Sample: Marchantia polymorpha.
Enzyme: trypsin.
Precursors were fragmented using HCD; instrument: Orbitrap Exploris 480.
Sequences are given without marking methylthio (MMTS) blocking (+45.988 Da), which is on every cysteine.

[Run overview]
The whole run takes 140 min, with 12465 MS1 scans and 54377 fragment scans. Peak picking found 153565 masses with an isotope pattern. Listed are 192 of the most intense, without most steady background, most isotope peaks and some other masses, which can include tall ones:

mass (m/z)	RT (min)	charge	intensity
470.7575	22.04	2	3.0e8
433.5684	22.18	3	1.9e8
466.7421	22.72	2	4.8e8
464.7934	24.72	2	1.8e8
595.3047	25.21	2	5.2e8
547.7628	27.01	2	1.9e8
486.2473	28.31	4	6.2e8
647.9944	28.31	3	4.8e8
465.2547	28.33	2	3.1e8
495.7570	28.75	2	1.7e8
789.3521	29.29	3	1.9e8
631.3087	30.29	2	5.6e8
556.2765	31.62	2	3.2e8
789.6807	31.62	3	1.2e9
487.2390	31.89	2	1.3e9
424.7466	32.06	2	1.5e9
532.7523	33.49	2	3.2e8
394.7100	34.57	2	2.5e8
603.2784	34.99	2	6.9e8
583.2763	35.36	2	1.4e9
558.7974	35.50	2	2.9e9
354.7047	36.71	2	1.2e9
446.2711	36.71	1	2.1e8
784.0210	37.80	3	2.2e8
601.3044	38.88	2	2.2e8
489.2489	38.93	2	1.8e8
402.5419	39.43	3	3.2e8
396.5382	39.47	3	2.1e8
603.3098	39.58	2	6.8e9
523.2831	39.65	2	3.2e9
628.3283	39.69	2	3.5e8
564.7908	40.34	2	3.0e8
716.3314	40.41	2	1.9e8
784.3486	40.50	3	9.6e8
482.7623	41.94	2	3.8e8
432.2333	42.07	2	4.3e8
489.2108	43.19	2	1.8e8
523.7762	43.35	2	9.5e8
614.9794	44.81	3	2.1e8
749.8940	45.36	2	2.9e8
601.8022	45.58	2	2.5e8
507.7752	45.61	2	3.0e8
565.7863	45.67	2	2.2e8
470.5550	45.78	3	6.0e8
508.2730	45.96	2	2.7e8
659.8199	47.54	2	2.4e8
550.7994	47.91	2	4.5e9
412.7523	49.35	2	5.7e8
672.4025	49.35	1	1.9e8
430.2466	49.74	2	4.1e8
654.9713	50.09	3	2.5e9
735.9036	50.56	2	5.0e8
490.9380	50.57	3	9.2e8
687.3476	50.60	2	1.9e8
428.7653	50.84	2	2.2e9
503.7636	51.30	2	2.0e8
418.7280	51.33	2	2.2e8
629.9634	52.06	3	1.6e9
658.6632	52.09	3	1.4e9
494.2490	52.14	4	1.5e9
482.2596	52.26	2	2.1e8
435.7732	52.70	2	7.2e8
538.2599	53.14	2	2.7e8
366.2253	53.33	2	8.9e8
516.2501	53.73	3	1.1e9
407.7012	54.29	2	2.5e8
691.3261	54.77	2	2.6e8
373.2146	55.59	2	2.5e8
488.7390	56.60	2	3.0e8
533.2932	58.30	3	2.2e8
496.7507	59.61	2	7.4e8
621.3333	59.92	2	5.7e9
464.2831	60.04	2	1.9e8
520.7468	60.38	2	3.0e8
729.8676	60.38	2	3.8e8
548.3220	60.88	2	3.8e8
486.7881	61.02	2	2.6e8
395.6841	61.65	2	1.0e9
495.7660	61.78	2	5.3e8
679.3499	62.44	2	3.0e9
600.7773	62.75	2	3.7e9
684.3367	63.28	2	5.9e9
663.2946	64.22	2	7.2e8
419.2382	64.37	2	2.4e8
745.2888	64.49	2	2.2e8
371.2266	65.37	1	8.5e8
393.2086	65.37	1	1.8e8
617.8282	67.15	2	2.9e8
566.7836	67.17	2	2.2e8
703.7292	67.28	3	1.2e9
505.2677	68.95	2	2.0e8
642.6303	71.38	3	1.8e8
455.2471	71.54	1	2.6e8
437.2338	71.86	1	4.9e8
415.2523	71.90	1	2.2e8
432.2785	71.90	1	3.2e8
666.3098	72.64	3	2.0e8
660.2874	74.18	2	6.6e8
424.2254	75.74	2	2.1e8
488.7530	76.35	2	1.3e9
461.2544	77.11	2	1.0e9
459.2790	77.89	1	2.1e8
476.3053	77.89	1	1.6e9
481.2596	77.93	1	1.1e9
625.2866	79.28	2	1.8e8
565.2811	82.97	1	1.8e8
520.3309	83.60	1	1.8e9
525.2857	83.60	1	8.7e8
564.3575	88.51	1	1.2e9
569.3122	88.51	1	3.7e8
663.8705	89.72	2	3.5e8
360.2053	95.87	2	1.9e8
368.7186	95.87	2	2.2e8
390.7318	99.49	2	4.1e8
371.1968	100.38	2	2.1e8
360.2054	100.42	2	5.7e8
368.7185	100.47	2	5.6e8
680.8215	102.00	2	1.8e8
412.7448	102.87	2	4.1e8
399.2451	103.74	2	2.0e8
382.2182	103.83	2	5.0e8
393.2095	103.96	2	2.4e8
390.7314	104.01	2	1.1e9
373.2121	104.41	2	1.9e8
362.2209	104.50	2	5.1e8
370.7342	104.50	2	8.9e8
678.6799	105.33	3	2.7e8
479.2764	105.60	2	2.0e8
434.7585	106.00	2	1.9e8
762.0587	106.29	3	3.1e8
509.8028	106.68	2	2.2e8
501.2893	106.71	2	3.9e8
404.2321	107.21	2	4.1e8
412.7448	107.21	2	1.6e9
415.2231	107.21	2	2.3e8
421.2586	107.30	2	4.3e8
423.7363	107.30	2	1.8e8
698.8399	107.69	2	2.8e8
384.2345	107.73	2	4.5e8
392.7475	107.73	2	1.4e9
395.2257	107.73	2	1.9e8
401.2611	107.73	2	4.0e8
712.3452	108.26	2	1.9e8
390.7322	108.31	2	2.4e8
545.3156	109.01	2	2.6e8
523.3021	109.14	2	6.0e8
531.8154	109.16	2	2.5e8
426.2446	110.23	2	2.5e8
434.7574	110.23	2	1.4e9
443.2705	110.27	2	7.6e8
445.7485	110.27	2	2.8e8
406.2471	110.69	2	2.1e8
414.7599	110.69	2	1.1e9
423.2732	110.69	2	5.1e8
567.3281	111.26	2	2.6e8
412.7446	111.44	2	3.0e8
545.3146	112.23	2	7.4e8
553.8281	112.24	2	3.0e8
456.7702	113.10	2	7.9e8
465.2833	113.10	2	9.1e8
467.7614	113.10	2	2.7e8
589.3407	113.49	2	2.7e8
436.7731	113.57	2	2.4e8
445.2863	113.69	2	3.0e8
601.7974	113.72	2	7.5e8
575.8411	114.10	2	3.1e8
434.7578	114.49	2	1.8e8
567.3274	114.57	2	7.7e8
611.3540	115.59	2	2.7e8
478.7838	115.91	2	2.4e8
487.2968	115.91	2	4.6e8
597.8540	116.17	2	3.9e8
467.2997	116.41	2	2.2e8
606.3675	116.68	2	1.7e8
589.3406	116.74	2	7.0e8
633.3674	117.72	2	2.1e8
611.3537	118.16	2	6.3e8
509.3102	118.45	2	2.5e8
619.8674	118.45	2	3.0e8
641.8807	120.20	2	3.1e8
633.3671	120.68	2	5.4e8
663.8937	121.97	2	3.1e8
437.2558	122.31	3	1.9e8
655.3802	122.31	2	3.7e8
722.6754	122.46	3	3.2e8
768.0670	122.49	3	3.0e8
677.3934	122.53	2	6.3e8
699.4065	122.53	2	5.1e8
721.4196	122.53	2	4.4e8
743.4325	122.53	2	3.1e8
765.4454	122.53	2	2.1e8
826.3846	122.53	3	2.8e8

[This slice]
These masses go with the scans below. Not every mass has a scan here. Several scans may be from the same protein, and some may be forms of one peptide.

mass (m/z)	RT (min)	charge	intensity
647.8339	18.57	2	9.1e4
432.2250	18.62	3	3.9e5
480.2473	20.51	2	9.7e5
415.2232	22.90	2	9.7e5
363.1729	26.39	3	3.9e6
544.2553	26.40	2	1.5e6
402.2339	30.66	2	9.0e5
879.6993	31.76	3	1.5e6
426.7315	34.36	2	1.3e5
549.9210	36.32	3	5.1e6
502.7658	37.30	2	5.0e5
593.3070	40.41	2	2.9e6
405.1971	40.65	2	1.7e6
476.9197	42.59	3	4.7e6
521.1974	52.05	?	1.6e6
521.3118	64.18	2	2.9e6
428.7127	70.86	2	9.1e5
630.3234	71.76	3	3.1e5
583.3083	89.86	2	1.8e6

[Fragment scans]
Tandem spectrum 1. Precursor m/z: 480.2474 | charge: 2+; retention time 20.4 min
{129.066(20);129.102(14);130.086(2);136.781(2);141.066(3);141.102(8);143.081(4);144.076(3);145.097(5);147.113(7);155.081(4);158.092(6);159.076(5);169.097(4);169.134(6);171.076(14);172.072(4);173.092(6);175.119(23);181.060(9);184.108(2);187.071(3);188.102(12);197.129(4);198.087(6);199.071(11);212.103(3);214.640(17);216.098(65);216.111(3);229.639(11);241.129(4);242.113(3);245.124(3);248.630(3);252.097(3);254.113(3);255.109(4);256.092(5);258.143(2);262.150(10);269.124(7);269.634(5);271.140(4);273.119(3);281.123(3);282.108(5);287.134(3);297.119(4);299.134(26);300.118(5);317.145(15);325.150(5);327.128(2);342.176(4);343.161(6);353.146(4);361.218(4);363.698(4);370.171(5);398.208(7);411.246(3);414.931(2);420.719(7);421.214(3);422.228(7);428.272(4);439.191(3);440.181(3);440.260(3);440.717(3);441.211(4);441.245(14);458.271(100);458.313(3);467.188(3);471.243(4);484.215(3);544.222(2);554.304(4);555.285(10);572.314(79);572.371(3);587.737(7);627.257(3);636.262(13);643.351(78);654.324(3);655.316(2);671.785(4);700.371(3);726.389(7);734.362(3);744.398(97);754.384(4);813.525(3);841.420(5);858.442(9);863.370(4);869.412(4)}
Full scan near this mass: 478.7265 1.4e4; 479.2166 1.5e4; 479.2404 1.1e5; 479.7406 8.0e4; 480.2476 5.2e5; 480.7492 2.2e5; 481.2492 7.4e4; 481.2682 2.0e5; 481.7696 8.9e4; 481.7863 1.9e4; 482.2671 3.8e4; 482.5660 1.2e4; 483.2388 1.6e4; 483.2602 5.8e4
Proposed peptide: TNTANPVSR
How sure: almost certain
Source protein: Large ribosomal subunit protein uL5c (AXG93_3256s1100, A0A176VLP2)
What each peak is:
- 175.119: y1
- 262.150: y2
- 361.218: y3
- 458.271: y4
- 229.639: y4^2+
- 572.314: y5
- 643.351: y6
- 744.398: y7
- 858.442: y8
- 216.098: b2
- 317.145: b3
- 158.092: y1-NH3
- 245.124: y2-NH3
- 440.260: y4-H2O
- 441.245: y4-NH3
- 554.304: y5-H2O
- 555.285: y5-NH3
- 726.389: y7-H2O
- 363.698: y7-H2O^2+
- 841.420: y8-NH3
- 420.719: y8-H2O^2+
- 421.214: y8-NH3^2+
- 198.087: b2-H2O
- 199.071: b2-NH3
- 299.134: b3-H2O
- 300.118: b3-NH3
- 370.171: b4-H2O
- 484.215: b5-H2O
- 188.102: a2
- 471.243: precursor-H2O^2+
- 145.097: int. TA-CO
- 155.081: int. TA-H2O
- 169.134: int. PV-CO
- 173.092: int. TA
- 184.108: int. NP-CO
- 197.129: int. PV
- 212.103: int. NP
- 269.124: int. NTA-H2O
- 287.134: int. NTA

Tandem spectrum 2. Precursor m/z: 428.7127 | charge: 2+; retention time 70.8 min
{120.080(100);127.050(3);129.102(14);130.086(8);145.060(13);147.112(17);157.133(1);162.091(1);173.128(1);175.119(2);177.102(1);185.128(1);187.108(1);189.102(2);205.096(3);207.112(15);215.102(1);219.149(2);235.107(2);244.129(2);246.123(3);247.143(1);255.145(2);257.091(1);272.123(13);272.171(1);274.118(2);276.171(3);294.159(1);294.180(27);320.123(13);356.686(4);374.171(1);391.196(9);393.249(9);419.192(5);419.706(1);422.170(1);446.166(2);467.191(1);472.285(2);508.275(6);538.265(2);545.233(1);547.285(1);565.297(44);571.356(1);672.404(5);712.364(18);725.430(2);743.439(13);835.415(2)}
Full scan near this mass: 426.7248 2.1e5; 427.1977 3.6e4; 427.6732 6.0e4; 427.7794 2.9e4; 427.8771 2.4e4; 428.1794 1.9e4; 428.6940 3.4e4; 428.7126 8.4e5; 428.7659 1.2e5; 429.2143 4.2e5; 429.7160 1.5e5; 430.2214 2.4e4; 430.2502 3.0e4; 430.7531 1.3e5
Proposed peptide: GSFGDVFK
How sure: almost certain
Source protein: non-specific serine/threonine protein kinase (AXG93_2587s1440, A0A176WQP5)
What each peak is:
- 147.112: y1
- 294.180: y2
- 393.249: y3
- 508.275: y4
- 565.297: y5
- 712.364: y6
- 356.686: y6^2+
- 145.060: b2
- 129.102: y1-H2O
- 130.086: y1-NH3
- 276.171: y2-H2O
- 547.285: y5-H2O
- 391.196: y7-H2O^2+
- 127.050: b2-H2O
- 274.118: b3-H2O
- 446.166: b5-H2O
- 545.233: b6-H2O
- 419.706: precursor-H2O^2+
- 177.102: int. FG-CO
- 187.108: int. DV-CO
- 205.096: int. FG
- 207.112: int. SF-CO
- 215.102: int. DV
- 219.149: int. VF-CO
- 235.107: int. SF
- 247.143: int. VF
- 272.123: int. GDV
- 320.123: int. FGD
- 419.192: int. FGDV
- 120.080: Imm-F

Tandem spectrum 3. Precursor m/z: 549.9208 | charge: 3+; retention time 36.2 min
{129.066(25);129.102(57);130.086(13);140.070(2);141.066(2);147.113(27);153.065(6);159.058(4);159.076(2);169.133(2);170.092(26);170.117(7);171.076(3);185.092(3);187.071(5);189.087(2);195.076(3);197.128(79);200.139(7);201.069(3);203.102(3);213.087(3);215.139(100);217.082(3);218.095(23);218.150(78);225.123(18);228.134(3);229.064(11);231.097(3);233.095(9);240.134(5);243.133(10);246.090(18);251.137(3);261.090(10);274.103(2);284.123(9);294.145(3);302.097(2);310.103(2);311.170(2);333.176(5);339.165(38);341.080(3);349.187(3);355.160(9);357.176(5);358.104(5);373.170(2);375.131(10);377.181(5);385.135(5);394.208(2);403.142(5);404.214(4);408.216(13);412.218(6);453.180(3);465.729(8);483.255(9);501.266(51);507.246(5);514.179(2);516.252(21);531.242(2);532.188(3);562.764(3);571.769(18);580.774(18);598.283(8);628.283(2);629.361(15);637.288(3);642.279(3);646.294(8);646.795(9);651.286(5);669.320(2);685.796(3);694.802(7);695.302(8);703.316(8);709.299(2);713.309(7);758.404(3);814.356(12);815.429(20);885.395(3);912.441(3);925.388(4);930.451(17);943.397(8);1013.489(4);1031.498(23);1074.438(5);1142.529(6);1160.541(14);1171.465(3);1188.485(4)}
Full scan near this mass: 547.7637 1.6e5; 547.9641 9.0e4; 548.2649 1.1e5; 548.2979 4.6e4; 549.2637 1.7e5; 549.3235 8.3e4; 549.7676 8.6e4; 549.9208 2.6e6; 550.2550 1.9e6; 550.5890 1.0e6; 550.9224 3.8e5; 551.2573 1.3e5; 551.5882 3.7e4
Proposed peptide: EINMETDGEKPADAK
How sure: almost certain
Source protein: Uncharacterized protein (AXG93_209s1180, A0A176VHK3)
What each peak is:
- 147.113: y1
- 218.150: y2
- 333.176: y3
- 404.214: y4
- 501.266: y5
- 251.137: y5^2+
- 629.361: y6
- 758.404: y7
- 815.429: y8
- 408.216: y8^2+
- 930.451: y9
- 465.729: y9^2+
- 1031.498: y10
- 516.252: y10^2+
- 1160.541: y11
- 580.774: y11^2+
- 646.294: y12^2+
- 703.316: y13^2+
- 243.133: b2
- 357.176: b3
- 129.102: y1-H2O
- 130.086: y1-NH3
- 200.139: y2-H2O
- 483.255: y5-H2O
- 912.441: y9-H2O
- 1013.489: y10-H2O
- 507.246: y10-H2O^2+
- 1142.529: y11-H2O
- 571.769: y11-H2O^2+
- 637.288: y12-H2O^2+
- 694.802: y13-NH3^2+
- 225.123: b2-H2O
- 339.165: b3-H2O
- 215.139: a2
- 159.076: int. GE-CO
- 187.071: int. GE
- 189.087: int. TD-CO
- 203.102: int. ET-CO
- 213.087: int. ET-H2O
- 217.082: int. TD
- 218.095: int. NM-CO
- 228.134: int. IN
- 231.097: int. ET
- 233.095: int. ME-CO
- 246.090: int. NM
- 261.090: int. ME
- 274.103: int. TDG
- 284.123: int. PAD
- 302.097: int. DGE
- 355.160: int. PADA
- 375.131: int. NME
- 403.142: int. ETDG
- 412.218: int. GEKP
- 646.795: y12^2+ isotope
- 695.302: y13-NH3^2+ isotope

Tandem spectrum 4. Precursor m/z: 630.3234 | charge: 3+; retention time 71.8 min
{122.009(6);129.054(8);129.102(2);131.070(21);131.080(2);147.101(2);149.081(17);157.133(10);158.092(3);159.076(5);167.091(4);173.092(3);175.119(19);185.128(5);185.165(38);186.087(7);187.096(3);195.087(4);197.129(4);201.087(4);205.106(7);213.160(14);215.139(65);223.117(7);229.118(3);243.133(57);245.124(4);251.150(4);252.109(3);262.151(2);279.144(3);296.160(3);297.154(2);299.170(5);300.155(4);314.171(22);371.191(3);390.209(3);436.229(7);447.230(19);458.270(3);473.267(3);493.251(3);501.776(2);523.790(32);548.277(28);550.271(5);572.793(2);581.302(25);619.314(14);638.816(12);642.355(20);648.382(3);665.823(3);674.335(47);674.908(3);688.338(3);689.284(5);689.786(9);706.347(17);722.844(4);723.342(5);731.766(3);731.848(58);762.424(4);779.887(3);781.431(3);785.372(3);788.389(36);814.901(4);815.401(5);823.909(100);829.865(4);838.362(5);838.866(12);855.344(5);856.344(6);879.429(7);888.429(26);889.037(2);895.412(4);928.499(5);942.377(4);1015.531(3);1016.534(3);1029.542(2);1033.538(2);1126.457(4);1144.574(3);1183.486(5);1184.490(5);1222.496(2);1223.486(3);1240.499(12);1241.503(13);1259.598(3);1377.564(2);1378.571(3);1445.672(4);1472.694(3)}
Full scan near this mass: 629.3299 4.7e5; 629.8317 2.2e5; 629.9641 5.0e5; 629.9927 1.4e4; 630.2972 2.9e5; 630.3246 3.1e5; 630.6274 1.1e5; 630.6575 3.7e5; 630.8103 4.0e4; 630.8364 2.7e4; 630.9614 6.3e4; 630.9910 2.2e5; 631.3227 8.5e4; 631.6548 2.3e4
Proposed peptide: unassigned
Some peaks fit a peptide that may have been co-isolated: VLGQLHGGPSSCSATGTNR [z=3] - y1 175.119, b2 213.160, y3 390.209, y4 447.230, y5 548.277, y6 619.314, b6 648.382, y7 706.347, b8 762.424, y8 855.344, y9 942.377, b11 1033.538, y11 1126.457, y12 1183.486, y13 1240.499, y14 1377.564

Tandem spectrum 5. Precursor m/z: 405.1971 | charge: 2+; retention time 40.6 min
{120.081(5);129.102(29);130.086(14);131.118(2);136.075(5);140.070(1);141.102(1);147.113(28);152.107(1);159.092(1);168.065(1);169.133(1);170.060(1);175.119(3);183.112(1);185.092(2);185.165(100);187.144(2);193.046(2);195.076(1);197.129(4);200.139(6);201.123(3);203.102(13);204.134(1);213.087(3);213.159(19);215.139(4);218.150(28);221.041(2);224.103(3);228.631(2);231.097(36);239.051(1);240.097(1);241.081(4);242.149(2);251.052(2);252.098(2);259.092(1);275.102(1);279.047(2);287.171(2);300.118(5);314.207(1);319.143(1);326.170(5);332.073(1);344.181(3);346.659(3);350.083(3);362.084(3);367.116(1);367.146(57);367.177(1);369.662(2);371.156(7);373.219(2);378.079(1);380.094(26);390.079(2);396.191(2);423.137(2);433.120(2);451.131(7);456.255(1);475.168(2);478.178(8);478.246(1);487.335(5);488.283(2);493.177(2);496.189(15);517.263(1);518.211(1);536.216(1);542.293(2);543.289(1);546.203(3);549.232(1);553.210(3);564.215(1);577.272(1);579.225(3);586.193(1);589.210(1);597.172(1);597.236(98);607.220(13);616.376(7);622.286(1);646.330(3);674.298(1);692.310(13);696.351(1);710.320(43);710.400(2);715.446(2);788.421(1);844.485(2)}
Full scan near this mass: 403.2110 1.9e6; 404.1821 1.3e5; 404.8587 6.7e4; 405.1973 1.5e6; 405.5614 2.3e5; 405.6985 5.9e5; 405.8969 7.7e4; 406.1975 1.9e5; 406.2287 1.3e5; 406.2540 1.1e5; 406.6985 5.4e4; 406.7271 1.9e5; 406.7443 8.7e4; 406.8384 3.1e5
Proposed peptide: VLTECAK
How sure: almost certain
Source protein: Uncharacterized protein (AXG93_209s1180, A0A176VHK3)
What each peak is:
- 147.113: y1
- 218.150: y2
- 367.146: y3
- 496.189: y4
- 597.236: y5
- 710.320: y6
- 213.159: b2
- 314.207: b3
- 129.102: y1-H2O
- 130.086: y1-NH3
- 200.139: y2-H2O
- 201.123: y2-NH3
- 478.178: y4-H2O
- 579.225: y5-H2O
- 692.310: y6-H2O
- 346.659: y6-H2O^2+
- 185.165: a2
- 396.191: precursor-H2O^2+
- 187.144: int. LT-CO
- 193.046: int. CA-CO
- 197.129: int. LT-H2O
- 203.102: int. TE-CO
- 213.087: int. TE-H2O
- 215.139: int. LT
- 221.041: int. CA
- 231.097: int. TE
- 251.052: int. EC-CO
- 279.047: int. EC
- 326.170: int. LTE-H2O
- 332.073: int. ECA-H2O
- 344.181: int. LTE
- 350.083: int. ECA
- 362.084: int. TEC-H2O
- 380.094: int. TEC
- 451.131: int. TECA
- 493.177: int. LTEC

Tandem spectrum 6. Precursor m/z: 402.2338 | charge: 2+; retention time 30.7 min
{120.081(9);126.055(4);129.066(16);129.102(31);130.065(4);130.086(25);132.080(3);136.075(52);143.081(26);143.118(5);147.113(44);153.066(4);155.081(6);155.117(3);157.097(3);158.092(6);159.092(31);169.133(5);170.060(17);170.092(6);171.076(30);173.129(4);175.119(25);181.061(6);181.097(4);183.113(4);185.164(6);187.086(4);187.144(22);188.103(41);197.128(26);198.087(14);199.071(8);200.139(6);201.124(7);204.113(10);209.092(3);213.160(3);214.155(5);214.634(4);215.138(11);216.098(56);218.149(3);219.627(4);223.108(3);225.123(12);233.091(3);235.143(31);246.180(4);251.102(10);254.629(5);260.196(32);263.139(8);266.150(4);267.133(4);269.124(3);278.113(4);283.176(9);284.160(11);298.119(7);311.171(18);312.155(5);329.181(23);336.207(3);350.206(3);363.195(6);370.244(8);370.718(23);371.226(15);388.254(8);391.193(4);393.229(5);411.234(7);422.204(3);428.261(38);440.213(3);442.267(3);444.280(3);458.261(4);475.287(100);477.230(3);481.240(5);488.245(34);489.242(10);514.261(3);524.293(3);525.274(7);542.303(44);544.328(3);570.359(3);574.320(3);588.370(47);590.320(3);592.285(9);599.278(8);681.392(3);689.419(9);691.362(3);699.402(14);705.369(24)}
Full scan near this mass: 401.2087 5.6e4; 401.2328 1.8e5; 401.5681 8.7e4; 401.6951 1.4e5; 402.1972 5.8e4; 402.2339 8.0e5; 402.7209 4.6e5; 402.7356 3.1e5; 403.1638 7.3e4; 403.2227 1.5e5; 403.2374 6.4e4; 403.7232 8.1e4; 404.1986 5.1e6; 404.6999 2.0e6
Proposed peptide: NTLSQIK
How sure: highly likely
Alternative assignments: NTISQIK - less likely
These differ only by I and L, which have the same mass.
Source protein: Uncharacterized protein (AXG93_209s1180, A0A176VHK3)
What each peak is under the best match:
- 147.113: y1
- 260.196: y2
- 388.254: y3
- 475.287: y4
- 588.370: y5
- 689.419: y6
- 216.098: b2
- 329.181: b3
- 129.102: y1-H2O
- 130.086: y1-NH3
- 370.244: y3-H2O
- 371.226: y3-NH3
- 458.261: y4-NH3
- 570.359: y5-H2O
- 336.207: y6-H2O^2+
- 198.087: b2-H2O
- 199.071: b2-NH3
- 311.171: b3-H2O
- 312.155: b3-NH3
- 188.103: a2
- 393.229: precursor-H2O^2+
- 442.267: int. LSQI

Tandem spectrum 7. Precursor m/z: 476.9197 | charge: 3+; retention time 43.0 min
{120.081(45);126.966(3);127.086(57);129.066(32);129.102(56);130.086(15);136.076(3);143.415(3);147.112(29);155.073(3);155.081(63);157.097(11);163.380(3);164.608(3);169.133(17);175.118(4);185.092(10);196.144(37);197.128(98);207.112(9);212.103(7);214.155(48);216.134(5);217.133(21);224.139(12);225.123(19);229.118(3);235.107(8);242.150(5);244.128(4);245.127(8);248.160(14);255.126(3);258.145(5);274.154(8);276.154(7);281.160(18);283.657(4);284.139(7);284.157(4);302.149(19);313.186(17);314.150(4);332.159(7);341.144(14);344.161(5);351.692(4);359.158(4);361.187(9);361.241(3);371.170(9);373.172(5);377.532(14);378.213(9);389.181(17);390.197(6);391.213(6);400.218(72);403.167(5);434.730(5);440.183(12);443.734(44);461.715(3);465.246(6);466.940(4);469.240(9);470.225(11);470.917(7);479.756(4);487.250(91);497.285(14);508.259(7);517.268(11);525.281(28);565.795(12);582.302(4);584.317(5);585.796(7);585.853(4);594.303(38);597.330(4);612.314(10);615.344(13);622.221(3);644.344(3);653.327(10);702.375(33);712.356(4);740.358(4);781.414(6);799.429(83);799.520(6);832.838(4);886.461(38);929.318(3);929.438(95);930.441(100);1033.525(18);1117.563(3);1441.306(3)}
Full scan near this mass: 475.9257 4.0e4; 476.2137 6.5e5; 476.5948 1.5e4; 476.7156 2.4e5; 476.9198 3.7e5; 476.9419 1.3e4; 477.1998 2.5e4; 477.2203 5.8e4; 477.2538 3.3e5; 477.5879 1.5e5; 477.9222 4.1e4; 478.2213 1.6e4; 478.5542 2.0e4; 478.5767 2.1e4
Proposed peptide: QIGPFSPSKPNEK
How sure: almost certain
Source protein: Uncharacterized protein (AXG93_209s1180, A0A176VHK3)
What each peak is:
- 147.112: y1
- 276.154: y2
- 390.197: y3
- 487.250: y4
- 244.128: y4^2+
- 615.344: y5
- 702.375: y6
- 351.692: y6^2+
- 799.429: y7
- 400.218: y7^2+
- 886.461: y8
- 443.734: y8^2+
- 1033.525: y9
- 517.268: y9^2+
- 565.795: y10^2+
- 377.532: y10^3+
- 594.303: y11^2+
- 242.150: b2
- 129.102: y1-H2O
- 130.086: y1-NH3
- 258.145: y2-H2O
- 373.172: y3-NH3
- 469.240: y4-H2O
- 470.225: y4-NH3
- 597.330: y5-H2O
- 781.414: y7-H2O
- 391.213: y7-H2O^2+
- 434.730: y8-H2O^2+
- 508.259: y9-H2O^2+
- 585.796: y11-NH3^2+
- 224.139: b2-H2O
- 225.123: b2-NH3
- 281.160: b3-H2O
- 378.213: b4-H2O
- 525.281: b5-H2O
- 612.314: b6-H2O
- 214.155: a2
- 470.917: precursor-H2O^3+
- 127.086: int. GP-CO
- 155.081: int. GP
- 157.097: int. SP-CO
- 185.092: int. SP
- 207.112: int. FS-CO
- 212.103: int. PN
- 216.134: int. SK
- 217.133: int. PF-CO
- 235.107: int. FS
- 245.127: int. PF
- 302.149: int. GPF
- 313.186: int. PSK
- 314.150: int. PFS-H2O
- 332.159: int. PFS
- 341.144: int. PNE
- 389.181: int. GPFS
- 653.327: int. PSKPNE
- 120.081: Imm-F

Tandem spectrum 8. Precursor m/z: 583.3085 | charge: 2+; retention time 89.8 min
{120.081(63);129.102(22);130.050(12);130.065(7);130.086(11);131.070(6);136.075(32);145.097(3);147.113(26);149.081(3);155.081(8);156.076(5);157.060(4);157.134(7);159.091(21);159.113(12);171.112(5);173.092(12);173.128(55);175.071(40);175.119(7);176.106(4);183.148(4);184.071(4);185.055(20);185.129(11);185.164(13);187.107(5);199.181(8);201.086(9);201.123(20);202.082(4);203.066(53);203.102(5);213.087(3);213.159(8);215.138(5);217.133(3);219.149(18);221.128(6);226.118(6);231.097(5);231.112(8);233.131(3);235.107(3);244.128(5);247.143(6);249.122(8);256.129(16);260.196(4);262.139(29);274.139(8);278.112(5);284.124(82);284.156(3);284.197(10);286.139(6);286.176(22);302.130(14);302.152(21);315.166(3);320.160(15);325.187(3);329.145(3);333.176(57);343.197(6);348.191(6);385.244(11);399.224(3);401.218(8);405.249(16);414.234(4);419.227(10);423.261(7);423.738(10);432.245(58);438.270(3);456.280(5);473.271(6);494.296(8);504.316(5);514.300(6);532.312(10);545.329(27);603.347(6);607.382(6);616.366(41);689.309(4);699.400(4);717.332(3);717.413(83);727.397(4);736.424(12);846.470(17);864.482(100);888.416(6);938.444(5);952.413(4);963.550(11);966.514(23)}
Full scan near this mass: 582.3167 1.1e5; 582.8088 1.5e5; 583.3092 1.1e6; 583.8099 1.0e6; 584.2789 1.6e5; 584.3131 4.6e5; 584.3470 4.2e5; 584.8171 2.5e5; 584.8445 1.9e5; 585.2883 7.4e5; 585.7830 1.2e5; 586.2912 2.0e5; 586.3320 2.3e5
Proposed peptide: DSVFTAIVADK
How sure: almost certain
Source protein: 26S proteasome regulatory subunit RPN7 (AXG93_2018s1130, A0A176WFP0)
What each peak is:
- 147.113: y1
- 262.139: y2
- 333.176: y3
- 432.245: y4
- 545.329: y5
- 616.366: y6
- 717.413: y7
- 864.482: y8
- 963.550: y9
- 203.066: b2
- 129.102: y1-H2O
- 130.086: y1-NH3
- 244.128: y2-H2O
- 315.166: y3-H2O
- 414.234: y4-H2O
- 699.400: y7-H2O
- 846.470: y8-H2O
- 423.738: y8-H2O^2+
- 473.271: y9-H2O^2+
- 185.055: b2-H2O
- 284.124: b3-H2O
- 175.071: a2
- 274.139: a3
- 145.097: int. TA-CO
- 155.081: int. TA-H2O
- 157.134: int. AI-CO
- 159.113: int. SV-CO
- 171.112: int. VA
- 173.092: int. TA
- 185.129: int. AI
- 185.164: int. IV-CO
- 187.107: int. SV
- 213.159: int. IV
- 219.149: int. VF-CO
- 221.128: int. FT-CO
- 231.112: int. FT-H2O
- 247.143: int. VF
- 249.122: int. FT
- 284.197: int. AIV
- 286.139: int. VAD
- 286.176: int. TAI
- 320.160: int. FTA
- 348.191: int. VFT
- 385.244: int. TAIV
- 399.224: int. IVAD
- 419.227: int. VFTA
- 120.081: Imm-F

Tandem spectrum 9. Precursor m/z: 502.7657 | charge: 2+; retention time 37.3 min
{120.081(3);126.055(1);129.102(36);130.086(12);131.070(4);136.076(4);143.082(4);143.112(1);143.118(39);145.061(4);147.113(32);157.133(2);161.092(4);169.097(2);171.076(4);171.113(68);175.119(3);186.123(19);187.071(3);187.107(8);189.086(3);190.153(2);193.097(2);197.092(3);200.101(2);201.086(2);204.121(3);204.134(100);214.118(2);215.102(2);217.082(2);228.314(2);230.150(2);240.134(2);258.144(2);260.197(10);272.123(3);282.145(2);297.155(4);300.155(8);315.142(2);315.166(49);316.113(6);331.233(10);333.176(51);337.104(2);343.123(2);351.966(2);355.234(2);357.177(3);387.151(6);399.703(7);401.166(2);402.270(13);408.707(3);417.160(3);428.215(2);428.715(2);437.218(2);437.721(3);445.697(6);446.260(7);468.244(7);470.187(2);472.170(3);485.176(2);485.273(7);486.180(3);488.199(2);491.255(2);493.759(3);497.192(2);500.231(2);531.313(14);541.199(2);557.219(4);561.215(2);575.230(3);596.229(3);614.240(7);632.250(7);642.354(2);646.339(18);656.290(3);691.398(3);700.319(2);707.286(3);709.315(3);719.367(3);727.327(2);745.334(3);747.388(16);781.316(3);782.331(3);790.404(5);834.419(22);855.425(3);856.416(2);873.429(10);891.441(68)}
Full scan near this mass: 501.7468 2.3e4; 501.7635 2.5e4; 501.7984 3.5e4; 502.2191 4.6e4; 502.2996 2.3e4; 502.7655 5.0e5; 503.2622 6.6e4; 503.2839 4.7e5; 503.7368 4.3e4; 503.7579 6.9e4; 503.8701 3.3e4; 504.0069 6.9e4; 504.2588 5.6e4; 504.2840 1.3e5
Proposed peptide: LGSTDEAALK
How sure: almost certain
Source protein: non-specific serine/threonine protein kinase (AXG93_2587s1440, A0A176WQP5)
What each peak is:
- 147.113: y1
- 260.197: y2
- 331.233: y3
- 402.270: y4
- 531.313: y5
- 646.339: y6
- 747.388: y7
- 834.419: y8
- 891.441: y9
- 171.113: b2
- 258.144: b3
- 745.334: b8
- 129.102: y1-H2O
- 130.086: y1-NH3
- 408.707: y8-H2O^2+
- 873.429: y9-H2O
- 437.218: y9-H2O^2+
- 240.134: b3-H2O
- 656.290: b7-H2O
- 727.327: b8-H2O
- 143.118: a2
- 230.150: a3
- 493.759: precursor-H2O^2+
- 143.082: int. AA
- 145.061: int. GS
- 161.092: int. ST-CO
- 171.076: int. ST-H2O
- 189.086: int. ST
- 201.086: int. EA
- 217.082: int. TD
- 272.123: int. EAA
- 316.113: int. DEA
- 387.151: int. DEAA
- 417.160: int. TDEA

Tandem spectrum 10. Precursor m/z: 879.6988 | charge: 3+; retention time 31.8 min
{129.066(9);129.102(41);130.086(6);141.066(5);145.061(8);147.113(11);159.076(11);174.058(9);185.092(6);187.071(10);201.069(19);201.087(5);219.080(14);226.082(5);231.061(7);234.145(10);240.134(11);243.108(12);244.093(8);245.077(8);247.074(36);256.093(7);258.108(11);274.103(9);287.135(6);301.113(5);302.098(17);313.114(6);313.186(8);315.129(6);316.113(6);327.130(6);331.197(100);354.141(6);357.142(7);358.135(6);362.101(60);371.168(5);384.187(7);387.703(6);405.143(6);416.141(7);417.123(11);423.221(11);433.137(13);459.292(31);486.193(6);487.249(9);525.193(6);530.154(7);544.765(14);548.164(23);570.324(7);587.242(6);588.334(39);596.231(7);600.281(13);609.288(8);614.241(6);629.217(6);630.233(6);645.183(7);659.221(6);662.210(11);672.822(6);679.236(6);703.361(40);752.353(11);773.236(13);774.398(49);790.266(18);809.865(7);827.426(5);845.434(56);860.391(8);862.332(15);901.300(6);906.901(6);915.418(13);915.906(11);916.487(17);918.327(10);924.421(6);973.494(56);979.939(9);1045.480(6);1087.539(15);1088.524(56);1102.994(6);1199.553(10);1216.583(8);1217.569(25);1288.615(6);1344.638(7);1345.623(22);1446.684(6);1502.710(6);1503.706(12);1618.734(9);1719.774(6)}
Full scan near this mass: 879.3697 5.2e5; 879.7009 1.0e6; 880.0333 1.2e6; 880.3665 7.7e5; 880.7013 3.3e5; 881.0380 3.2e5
Proposed peptide: MDDADNQQTDGTGAEN[Deamidated]GAAADEKPSK
How sure: almost certain
Source protein: Uncharacterized protein (AXG93_209s1180, A0A176VHK3)
What each peak is:
- 147.113: y1
- 234.145: y2
- 331.197: y3
- 459.292: y4
- 588.334: y5
- 703.361: y6
- 774.398: y7
- 387.703: y7^2+
- 845.434: y8
- 423.221: y8^2+
- 916.487: y9
- 973.494: y10
- 487.249: y10^2+
- 1088.524: y11
- 544.765: y11^2+
- 1217.569: y12
- 609.288: y12^2+
- 1288.615: y13
- 1345.623: y14
- 1446.684: y15
- 1503.706: y16
- 752.353: y16^2+
- 1618.734: y17
- 809.865: y17^2+
- 1719.774: y18
- 860.391: y18^2+
- 924.421: y19^2+
- 1045.480: y21^2+
- 1102.994: y22^2+
- 247.074: b2
- 362.101: b3
- 433.137: b4
- 548.164: b5
- 662.210: b6
- 790.266: b7
- 918.327: b8
- 129.102: y1-H2O
- 130.086: y1-NH3
- 313.186: y3-H2O
- 570.324: y5-H2O
- 827.426: y8-H2O
- 1199.553: y12-H2O
- 600.281: y12-H2O^2+
- 915.418: y19-H2O^2+
- 915.906: y19-NH3^2+
- 979.939: y20-NH3^2+
- 530.154: b5-H2O
- 645.183: b6-NH3
- 773.236: b7-NH3
- 901.300: b8-NH3
- 219.080: a2
- 405.143: a4
- 129.066: int. GA
- 141.066: int. GT-H2O
- 159.076: int. GT
- 185.092: int. PS
- 187.071: int. DA
- 201.087: int. AE
- 231.061: int. DD
- 243.108: int. NQ
- 244.093: int. N[Deamidated]GA
- 245.077: int. EN[Deamidated]
- 256.093: int. TDG-H2O
- 258.108: int. GAE
- 274.103: int. TDG
- 287.135: int. GTGA
- 301.113: int. ADN
- 302.098: int. DDA
- 315.129: int. N[Deamidated]GAA
- 316.113: int. AEN[Deamidated]
- 358.135: int. DNQ
- 371.168: int. NQQ
- 416.141: int. DADN
- 417.123: int. DDAD
- 486.193: int. DNQQ

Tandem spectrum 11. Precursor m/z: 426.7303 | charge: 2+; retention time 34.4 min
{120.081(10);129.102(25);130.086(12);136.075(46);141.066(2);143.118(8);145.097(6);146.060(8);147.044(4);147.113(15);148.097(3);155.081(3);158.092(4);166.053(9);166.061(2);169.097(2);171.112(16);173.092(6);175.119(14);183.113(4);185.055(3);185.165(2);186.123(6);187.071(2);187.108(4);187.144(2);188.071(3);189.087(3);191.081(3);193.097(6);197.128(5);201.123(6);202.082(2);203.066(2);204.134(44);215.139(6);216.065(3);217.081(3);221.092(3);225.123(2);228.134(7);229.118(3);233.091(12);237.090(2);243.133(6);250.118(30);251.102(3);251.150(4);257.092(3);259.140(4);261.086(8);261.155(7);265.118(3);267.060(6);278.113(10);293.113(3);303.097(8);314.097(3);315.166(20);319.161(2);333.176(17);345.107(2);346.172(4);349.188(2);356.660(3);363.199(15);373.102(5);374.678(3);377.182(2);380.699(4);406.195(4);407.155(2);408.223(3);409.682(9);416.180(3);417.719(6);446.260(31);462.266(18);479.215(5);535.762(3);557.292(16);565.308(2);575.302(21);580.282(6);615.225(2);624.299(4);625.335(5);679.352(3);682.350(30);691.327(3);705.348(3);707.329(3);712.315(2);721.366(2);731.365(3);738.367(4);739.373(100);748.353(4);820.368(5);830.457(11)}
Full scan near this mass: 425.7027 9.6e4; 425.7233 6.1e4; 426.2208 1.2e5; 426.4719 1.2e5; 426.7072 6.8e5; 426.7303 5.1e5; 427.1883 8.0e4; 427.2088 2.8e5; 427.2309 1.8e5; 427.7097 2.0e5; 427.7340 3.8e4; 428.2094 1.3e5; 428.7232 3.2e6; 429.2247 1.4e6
Proposed peptide: IGGYVSTR
How sure: almost certain
Source protein: Protein kinase domain-containing protein (Mp_7g08170, A0AAF6BXB4)
What each peak is:
- 175.119: y1
- 363.199: y3
- 462.266: y4
- 625.335: y5
- 682.350: y6
- 739.373: y7
- 171.112: b2
- 228.134: b3
- 158.092: y1-NH3
- 259.140: y2-NH3
- 346.172: y3-NH3
- 721.366: y7-H2O
- 143.118: a2
- 278.113: int. GGY
- 377.182: int. GGYV
- 136.075: Imm-Y

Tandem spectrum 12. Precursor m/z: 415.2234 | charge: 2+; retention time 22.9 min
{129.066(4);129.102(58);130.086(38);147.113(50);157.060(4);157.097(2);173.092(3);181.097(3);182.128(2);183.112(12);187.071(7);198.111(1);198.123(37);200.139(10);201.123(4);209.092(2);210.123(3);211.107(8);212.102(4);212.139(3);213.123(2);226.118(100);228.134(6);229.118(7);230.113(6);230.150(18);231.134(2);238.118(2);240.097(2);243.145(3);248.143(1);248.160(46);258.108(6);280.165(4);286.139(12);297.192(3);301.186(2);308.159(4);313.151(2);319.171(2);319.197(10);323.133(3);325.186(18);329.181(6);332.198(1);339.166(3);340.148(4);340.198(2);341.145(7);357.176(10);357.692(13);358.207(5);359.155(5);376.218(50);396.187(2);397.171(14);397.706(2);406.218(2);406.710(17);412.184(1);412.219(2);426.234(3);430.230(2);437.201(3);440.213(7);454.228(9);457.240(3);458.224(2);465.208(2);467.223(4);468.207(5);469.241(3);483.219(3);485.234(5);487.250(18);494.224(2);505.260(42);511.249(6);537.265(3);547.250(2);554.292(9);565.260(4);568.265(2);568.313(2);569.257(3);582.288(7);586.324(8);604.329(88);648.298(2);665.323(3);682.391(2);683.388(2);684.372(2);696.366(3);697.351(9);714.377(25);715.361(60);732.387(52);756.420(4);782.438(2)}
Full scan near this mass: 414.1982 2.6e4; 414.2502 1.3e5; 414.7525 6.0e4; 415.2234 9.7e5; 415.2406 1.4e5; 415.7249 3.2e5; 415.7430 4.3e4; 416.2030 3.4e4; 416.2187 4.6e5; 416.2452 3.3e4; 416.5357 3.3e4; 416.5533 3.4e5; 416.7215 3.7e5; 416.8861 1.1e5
Proposed peptide: none found

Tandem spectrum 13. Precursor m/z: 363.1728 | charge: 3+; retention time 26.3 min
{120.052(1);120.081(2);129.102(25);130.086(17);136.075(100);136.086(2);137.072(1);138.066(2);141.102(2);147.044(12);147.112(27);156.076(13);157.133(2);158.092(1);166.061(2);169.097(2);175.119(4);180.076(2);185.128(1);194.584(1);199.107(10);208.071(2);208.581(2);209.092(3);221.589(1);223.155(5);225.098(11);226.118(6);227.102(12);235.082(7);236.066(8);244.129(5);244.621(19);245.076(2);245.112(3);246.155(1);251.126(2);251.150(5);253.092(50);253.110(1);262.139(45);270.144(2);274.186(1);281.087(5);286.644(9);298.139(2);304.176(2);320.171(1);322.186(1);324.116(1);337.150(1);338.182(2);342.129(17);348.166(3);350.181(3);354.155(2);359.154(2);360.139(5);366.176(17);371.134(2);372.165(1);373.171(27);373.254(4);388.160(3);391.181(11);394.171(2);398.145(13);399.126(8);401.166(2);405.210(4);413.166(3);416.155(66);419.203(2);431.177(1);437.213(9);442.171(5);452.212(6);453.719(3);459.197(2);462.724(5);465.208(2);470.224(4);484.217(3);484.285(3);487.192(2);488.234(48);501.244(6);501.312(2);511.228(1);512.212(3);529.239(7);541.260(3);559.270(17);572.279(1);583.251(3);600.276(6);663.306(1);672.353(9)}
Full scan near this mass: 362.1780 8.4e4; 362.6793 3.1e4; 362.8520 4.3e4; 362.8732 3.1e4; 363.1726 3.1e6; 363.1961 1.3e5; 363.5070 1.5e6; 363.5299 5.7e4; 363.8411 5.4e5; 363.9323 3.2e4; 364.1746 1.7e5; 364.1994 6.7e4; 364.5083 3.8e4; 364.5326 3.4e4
Proposed peptide: YDHIAPEDK
How sure: almost certain
Source protein: Uncharacterized protein (AXG93_209s1180, A0A176VHK3)
What each peak is:
- 147.112: y1
- 262.139: y2
- 391.181: y3
- 488.234: y4
- 244.621: y4^2+
- 559.270: y5
- 672.353: y6
- 405.210: y7^2+
- 462.724: y8^2+
- 416.155: b3
- 208.581: b3^2+
- 529.239: b4
- 600.276: b5
- 129.102: y1-H2O
- 130.086: y1-NH3
- 244.129: y2-H2O
- 245.112: y2-NH3
- 373.171: y3-H2O
- 470.224: y4-H2O
- 541.260: y5-H2O
- 453.719: y8-H2O^2+
- 398.145: b3-H2O
- 511.228: b4-H2O
- 388.160: a3
- 501.244: a4
- 572.279: a5
- 141.102: int. AP-CO
- 157.133: int. IA-CO
- 169.097: int. AP
- 185.128: int. IA
- 199.107: int. PE-CO
- 209.092: int. PE-H2O
- 223.155: int. HI-CO
- 225.098: int. DH-CO
- 227.102: int. PE
- 245.076: int. ED
- 251.150: int. HI
- 253.092: int. DH
- 298.139: int. APE
- 322.186: int. HIA
- 324.116: int. PED-H2O
- 342.129: int. PED
- 366.176: int. DHI
- 413.166: int. APED
- 437.213: int. DHIA
- 136.075: Imm-Y

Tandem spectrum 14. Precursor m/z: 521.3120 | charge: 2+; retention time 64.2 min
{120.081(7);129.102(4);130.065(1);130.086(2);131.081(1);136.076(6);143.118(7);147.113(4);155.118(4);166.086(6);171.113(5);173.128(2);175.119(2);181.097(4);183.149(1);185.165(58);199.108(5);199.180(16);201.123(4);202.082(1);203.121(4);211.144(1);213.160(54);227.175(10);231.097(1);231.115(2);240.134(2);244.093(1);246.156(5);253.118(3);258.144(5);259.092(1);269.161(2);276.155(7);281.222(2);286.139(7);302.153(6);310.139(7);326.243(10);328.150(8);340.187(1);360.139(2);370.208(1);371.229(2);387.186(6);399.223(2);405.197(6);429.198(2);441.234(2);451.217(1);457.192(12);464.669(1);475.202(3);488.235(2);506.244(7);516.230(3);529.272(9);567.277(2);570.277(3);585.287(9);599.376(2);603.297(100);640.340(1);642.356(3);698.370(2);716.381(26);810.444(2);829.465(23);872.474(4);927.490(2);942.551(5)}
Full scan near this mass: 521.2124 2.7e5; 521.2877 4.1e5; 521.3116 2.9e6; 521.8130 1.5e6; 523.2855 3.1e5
Proposed peptide: VLIIPTEEK
How sure: almost certain
Source protein: non-specific serine/threonine protein kinase (AXG93_2587s1440, A0A176WQP5)
What each peak is:
- 147.113: y1
- 276.155: y2
- 405.197: y3
- 506.244: y4
- 603.297: y5
- 302.153: y5^2+
- 716.381: y6
- 829.465: y7
- 942.551: y8
- 213.160: b2
- 326.243: b3
- 129.102: y1-H2O
- 130.086: y1-NH3
- 258.144: y2-H2O
- 387.186: y3-H2O
- 488.235: y4-H2O
- 585.287: y5-H2O
- 698.370: y6-H2O
- 185.165: a2
- 171.113: int. PT-CO
- 181.097: int. PT-H2O
- 183.149: int. IP-CO
- 199.108: int. PT
- 199.180: int. LI-CO
- 211.144: int. IP
- 227.175: int. LI
- 231.097: int. TE
- 259.092: int. EE
- 310.139: int. PTE-H2O
- 328.150: int. PTE
- 360.139: int. TEE
- 441.234: int. IPTE
- 457.192: int. PTEE

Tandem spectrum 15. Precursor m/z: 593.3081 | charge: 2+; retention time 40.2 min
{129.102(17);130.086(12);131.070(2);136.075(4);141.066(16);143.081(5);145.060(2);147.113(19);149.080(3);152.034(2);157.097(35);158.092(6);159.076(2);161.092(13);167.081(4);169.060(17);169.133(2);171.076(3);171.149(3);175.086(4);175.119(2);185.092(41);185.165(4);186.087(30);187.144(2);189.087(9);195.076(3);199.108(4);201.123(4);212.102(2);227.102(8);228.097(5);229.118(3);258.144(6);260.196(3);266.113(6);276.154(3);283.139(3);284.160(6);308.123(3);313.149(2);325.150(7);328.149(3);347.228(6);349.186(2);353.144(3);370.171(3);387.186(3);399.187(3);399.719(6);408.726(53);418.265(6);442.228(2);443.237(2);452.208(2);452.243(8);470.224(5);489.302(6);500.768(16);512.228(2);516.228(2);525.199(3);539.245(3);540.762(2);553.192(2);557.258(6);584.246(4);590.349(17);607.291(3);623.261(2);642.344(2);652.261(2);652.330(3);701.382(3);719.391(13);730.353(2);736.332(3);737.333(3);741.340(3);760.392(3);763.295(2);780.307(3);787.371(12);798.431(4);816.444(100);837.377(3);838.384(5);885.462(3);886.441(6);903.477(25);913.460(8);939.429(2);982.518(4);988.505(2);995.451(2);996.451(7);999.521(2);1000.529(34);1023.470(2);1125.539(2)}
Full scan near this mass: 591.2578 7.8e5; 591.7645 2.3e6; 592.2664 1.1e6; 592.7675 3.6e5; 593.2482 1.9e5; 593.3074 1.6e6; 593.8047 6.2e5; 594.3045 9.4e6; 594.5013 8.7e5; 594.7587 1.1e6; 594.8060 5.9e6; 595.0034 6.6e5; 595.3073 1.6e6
Proposed peptide: ANPSPETAASLK
How sure: almost certain
Source protein: 26S proteasome regulatory subunit RPN7 (AXG93_2018s1130, A0A176WFP0)
What each peak is:
- 147.113: y1
- 260.196: y2
- 347.228: y3
- 418.265: y4
- 489.302: y5
- 590.349: y6
- 719.391: y7
- 816.444: y8
- 408.726: y8^2+
- 903.477: y9
- 452.243: y9^2+
- 1000.529: y10
- 500.768: y10^2+
- 186.087: b2
- 283.139: b3
- 370.171: b4
- 129.102: y1-H2O
- 130.086: y1-NH3
- 701.382: y7-H2O
- 798.431: y8-H2O
- 399.719: y8-H2O^2+
- 885.462: y9-H2O
- 886.441: y9-NH3
- 443.237: y9-H2O^2+
- 982.518: y10-H2O
- 169.060: b2-NH3
- 266.113: b3-NH3
- 353.144: b4-NH3
- 158.092: a2
- 141.066: int. AS-H2O
- 143.081: int. AA
- 157.097: int. PS-CO
- 159.076: int. AS
- 167.081: int. PS-H2O
- 185.092: int. PS
- 199.108: int. PE-CO
- 201.123: int. SL
- 212.102: int. NP
- 227.102: int. PE
- 328.149: int. PET
- 399.187: int. PETA
- 470.224: int. PETAA
- 557.258: int. PETAAS

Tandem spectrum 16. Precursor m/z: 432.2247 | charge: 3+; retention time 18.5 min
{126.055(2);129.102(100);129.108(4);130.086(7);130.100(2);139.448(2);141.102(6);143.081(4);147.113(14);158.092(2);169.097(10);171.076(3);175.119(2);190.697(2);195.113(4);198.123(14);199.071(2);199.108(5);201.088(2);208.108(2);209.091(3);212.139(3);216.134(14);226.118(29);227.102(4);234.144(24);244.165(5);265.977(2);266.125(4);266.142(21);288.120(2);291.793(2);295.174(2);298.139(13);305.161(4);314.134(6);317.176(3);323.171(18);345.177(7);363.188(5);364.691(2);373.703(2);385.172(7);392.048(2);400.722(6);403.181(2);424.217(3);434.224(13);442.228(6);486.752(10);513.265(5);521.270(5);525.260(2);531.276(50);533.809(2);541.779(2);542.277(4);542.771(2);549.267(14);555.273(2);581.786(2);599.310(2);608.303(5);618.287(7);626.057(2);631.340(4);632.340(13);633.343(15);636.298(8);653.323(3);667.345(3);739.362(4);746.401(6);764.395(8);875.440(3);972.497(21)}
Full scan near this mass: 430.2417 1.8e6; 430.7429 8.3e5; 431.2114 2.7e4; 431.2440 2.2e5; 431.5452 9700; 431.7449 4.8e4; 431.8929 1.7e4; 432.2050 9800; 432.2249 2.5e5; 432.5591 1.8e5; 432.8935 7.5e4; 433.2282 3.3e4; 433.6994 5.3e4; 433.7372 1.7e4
Proposed peptide: PPQPESKPAESK
How sure: almost certain
Source protein: Uncharacterized protein (AXG93_209s1180, A0A176VHK3)
What each peak is:
- 147.113: y1
- 234.144: y2
- 363.188: y3
- 434.224: y4
- 531.276: y5
- 266.142: y5^2+
- 746.401: y7
- 373.703: y7^2+
- 875.440: y8
- 972.497: y9
- 486.752: y9^2+
- 599.310: y11^2+
- 195.113: b2
- 323.171: b3
- 549.267: b5
- 636.298: b6
- 764.395: b7
- 129.102: y1-H2O
- 130.086: y1-NH3
- 216.134: y2-H2O
- 345.177: y3-H2O
- 513.265: y5-H2O
- 541.779: y10-H2O^2+
- 542.277: y10-NH3^2+
- 305.161: b3-H2O
- 618.287: b6-H2O
- 295.174: a3
- 521.270: a5
- 608.303: a6
- 141.102: int. PA-CO
- 169.097: int. PA
- 198.123: int. PQ-CO
- 199.108: int. PE-CO
- 201.088: int. AE
- 209.091: int. PE-H2O
- 226.118: int. PQ
- 227.102: int. PE
- 288.120: int. AES
- 298.139: int. PAE
- 314.134: int. PES
- 385.172: int. PAES
- 442.228: int. PESK
- 667.345: int. PQPESK

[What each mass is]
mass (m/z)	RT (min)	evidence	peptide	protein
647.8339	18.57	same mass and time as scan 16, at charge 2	PPQPESKPAESK	Uncharacterized protein (A0A176VHK3)
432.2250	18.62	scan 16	PPQPESKPAESK	Uncharacterized protein (A0A176VHK3)
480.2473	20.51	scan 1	TNTANPVSR	Large ribosomal subunit protein uL5c (A0A176VLP2)
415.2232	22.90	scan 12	unknown	-
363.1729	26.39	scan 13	YDHIAPEDK	Uncharacterized protein (A0A176VHK3)
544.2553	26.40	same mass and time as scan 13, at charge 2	YDHIAPEDK	Uncharacterized protein (A0A176VHK3)
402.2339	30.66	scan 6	NTLSQIK	Uncharacterized protein (A0A176VHK3)
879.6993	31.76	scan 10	MDDADNQQTDGTGAEN[Deamidated]GAAADEKPSK	Uncharacterized protein (A0A176VHK3)
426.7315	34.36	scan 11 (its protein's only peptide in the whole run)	IGGYVSTR	Protein kinase domain-containing protein (A0AAF6BXB4) (rests on one peptide)
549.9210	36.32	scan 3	EINMETDGEKPADAK	Uncharacterized protein (A0A176VHK3)
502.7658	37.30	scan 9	LGSTDEAALK	non-specific serine/threonine protein kinase (A0A176WQP5)
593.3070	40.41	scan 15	ANPSPETAASLK	26S proteasome regulatory subunit RPN7 (A0A176WFP0)
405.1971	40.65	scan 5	VLTECAK	Uncharacterized protein (A0A176VHK3)
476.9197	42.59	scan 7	QIGPFSPSKPNEK	Uncharacterized protein (A0A176VHK3)
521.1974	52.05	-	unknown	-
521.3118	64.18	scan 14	VLIIPTEEK	non-specific serine/threonine protein kinase (A0A176WQP5)
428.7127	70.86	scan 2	GSFGDVFK	non-specific serine/threonine protein kinase (A0A176WQP5)
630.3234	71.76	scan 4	unknown	-
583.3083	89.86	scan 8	DSVFTAIVADK	26S proteasome regulatory subunit RPN7 (A0A176WFP0)

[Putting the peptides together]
- Scans 2, 9 and 14: 3 peptides of non-specific serine/threonine protein kinase (AXG93_2587s1440, A0A176WQP5). These scans cover residues 111-118, 743-752 and 761-769 of its 828 residues.
- Scans 3, 5, 6, 7, 10, 13 and 16: 7 peptides of Uncharacterized protein (AXG93_209s1180, A0A176VHK3). These scans cover residues 62-68, 467-479, 521-561, 722-730, 733-739 and 794-805 of its 842 residues.
- Scans 8 and 15: 2 peptides of 26S proteasome regulatory subunit RPN7 (AXG93_2018s1130, A0A176WFP0). These scans cover residues 27-49 of its 391 residues.